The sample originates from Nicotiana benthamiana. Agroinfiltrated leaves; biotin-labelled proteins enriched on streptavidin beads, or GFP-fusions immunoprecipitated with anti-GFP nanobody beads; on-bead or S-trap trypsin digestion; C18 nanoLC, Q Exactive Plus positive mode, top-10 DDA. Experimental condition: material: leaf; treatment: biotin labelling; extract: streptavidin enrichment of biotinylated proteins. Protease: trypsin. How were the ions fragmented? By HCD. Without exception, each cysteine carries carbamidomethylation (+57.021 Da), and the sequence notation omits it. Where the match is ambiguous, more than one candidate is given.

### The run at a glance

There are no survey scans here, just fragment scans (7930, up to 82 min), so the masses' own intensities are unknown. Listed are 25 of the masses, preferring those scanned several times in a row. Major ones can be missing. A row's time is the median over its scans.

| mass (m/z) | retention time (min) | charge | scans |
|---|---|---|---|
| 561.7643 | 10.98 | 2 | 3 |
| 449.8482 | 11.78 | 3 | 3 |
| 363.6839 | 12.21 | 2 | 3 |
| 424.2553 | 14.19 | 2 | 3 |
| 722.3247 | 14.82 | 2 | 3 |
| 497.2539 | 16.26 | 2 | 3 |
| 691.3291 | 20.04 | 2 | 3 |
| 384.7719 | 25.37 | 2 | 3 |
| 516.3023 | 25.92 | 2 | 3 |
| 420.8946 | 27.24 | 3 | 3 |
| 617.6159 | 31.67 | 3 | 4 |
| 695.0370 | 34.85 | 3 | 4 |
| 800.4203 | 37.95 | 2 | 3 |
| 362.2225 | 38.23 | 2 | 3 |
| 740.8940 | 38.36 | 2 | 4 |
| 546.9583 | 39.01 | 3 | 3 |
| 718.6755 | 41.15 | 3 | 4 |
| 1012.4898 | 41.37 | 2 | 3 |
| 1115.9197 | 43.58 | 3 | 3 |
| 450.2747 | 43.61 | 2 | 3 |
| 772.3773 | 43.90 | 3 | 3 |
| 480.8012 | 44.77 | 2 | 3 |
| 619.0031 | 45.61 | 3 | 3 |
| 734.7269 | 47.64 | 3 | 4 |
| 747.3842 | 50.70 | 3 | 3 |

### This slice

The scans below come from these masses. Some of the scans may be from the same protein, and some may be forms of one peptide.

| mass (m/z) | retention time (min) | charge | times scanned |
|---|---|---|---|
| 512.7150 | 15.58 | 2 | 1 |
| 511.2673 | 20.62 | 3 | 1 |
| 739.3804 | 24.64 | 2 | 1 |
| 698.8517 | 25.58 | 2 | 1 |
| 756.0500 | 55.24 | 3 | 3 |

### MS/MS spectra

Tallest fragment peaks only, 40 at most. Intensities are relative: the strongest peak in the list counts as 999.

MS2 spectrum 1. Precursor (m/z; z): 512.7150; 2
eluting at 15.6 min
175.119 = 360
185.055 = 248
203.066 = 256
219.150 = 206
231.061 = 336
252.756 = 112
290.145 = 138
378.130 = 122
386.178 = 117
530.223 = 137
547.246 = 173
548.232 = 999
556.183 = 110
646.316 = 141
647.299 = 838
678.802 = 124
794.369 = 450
Ranking:
* DDFVEQ(deam)DR | 98%
Matched peaks:
175.119 = 360 y1
185.055 = 248 ?
203.066 = 256 a2
219.150 = 206 ?
231.061 = 336 b2
252.756 = 112 ?
290.145 = 138 y2
378.130 = 122 b3
386.178 = 117 ?
530.223 = 137 y4-18
547.246 = 173 ?
548.232 = 999 y4
556.183 = 110 ?
646.316 = 141 ?
647.299 = 838 y5
678.802 = 124 ?
794.369 = 450 y6

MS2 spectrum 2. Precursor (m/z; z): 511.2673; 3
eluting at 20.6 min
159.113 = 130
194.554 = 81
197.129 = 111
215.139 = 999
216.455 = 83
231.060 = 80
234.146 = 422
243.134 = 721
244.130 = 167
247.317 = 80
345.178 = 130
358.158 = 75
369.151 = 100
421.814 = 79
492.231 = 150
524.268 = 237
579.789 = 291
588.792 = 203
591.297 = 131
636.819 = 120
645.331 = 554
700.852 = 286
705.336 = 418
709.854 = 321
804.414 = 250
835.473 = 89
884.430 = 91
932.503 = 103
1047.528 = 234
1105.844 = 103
Ranking: no reliable match

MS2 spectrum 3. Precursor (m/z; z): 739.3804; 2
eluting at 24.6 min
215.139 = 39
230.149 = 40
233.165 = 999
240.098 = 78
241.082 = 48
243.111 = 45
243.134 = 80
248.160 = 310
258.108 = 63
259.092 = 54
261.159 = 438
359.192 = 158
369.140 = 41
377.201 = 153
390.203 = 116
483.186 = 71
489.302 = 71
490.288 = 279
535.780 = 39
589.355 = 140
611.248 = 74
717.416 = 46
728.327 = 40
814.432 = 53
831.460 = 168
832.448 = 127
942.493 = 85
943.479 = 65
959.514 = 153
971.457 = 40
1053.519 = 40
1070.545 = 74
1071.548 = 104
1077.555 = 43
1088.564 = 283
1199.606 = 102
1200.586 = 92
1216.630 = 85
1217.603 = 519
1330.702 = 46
Ranking:
* FLEQ(deam)QNQVLETK | 90%
* FLEQQ(deam)NQVLETK | 5%
Localization is not certain.
Matched peaks (first sequence):
215.139 = 39 int LE-28
230.149 = 40 y2-18
233.165 = 999 a2
240.098 = 78 ?
241.082 = 48 int EQ(deam)-18
243.111 = 45 int QN
243.134 = 80 int LE
248.160 = 310 y2
258.108 = 63 int Q(deam)Q
259.092 = 54 int EQ(deam)
261.159 = 438 b2
359.192 = 158 y3-18
369.140 = 41 ?
377.201 = 153 y3
390.203 = 116 b3
483.186 = 71 ?
489.302 = 71 ?
490.288 = 279 y4
535.780 = 39 y9-18(2+)
589.355 = 140 y5
611.248 = 74 ?
717.416 = 46 y6
728.327 = 40 ?
814.432 = 53 y7-17
831.460 = 168 y7
832.448 = 127 ?
942.493 = 85 y8-17
943.479 = 65 ?
959.514 = 153 y8
971.457 = 40 b8-17
1053.519 = 40 ?
1070.545 = 74 y9-18
1071.548 = 104 y9-17
1077.555 = 43 ?
1088.564 = 283 y9
1199.606 = 102 y10-18
1200.586 = 92 y10-17
1216.630 = 85 ?
1217.603 = 519 y10
1330.702 = 46 y11

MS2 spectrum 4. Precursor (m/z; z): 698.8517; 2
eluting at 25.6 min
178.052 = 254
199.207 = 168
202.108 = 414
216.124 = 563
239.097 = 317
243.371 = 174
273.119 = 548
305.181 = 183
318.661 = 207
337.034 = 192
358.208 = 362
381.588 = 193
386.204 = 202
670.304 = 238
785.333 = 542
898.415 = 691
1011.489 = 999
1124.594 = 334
Ranking:
* ASNILLDSDYSAK | 99%
Matched peaks:
178.052 = 254 ?
199.207 = 168 ?
202.108 = 414 ?
216.124 = 563 ?
239.097 = 317 ?
243.371 = 174 ?
273.119 = 548 b3
305.181 = 183 y3
318.661 = 207 ?
337.034 = 192 ?
358.208 = 362 a4
381.588 = 193 ?
386.204 = 202 b4
670.304 = 238 y6
785.333 = 542 y7
898.415 = 691 y8
1011.489 = 999 y9
1124.594 = 334 y10

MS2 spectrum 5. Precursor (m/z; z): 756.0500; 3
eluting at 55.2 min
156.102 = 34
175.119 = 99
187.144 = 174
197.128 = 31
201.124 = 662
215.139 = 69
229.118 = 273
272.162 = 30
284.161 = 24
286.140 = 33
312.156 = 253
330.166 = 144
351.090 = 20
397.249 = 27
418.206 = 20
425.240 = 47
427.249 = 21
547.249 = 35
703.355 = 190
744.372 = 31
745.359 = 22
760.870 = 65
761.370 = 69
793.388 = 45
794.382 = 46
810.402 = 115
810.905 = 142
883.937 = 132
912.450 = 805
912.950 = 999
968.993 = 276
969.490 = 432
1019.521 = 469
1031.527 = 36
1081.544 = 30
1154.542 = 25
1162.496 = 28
Ranking:
* DITLGFVDLLRDDFVEQDR | 99%
Matched peaks:
156.102 = 34 ?
175.119 = 99 y1
187.144 = 174 int IT-28
197.128 = 31 int IT-18
201.124 = 662 a2
215.139 = 69 int IT
229.118 = 273 b2
272.162 = 30 int TLG
284.161 = 24 ?
286.140 = 33 ?
312.156 = 253 b3-18
330.166 = 144 b3
351.090 = 20 ?
397.249 = 27 ?
418.206 = 20 y3
425.240 = 47 b4-18
427.249 = 21 ?
547.249 = 35 y4
703.355 = 190 y11(2+)
744.372 = 31 ?
745.359 = 22 ?
760.870 = 65 y12(2+)
761.370 = 69 y12(2+) isotope
793.388 = 45 y6
794.382 = 46 ?
810.402 = 115 y13(2+)
810.905 = 142 b14(2+)
883.937 = 132 y14(2+)
912.450 = 805 y15(2+)
912.950 = 999 y15(2+) isotope
968.993 = 276 y16(2+)
969.490 = 432 y16(2+) isotope
1019.521 = 469 y17(2+)
1031.527 = 36 ?
1081.544 = 30 ?
1154.542 = 25 ?
1162.496 = 28 y9-17

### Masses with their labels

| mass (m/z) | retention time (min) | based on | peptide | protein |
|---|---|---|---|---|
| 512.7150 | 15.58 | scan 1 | DDFVEQ(deam)DR | rbcL |
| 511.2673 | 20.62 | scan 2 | unknown | - |
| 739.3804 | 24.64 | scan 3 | FLEQ(deam)QNQVLETK (site uncertain) | - |
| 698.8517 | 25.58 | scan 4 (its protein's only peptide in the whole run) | ASNILLDSDYSAK | non-specific serine/threonine protein kinase (A0A1U7VTU0) (rests on one peptide) |
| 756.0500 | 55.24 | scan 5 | DITLGFVDLLRDDFVEQDR | rbcL |

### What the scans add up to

- Scans 1 and 5: 2 peptides of Ribulose bisphosphate carboxylase large chain (rbcL, Q3C1J4, Nicotiana sylvestris). These scans cover residues 340-358 of its 477 residues.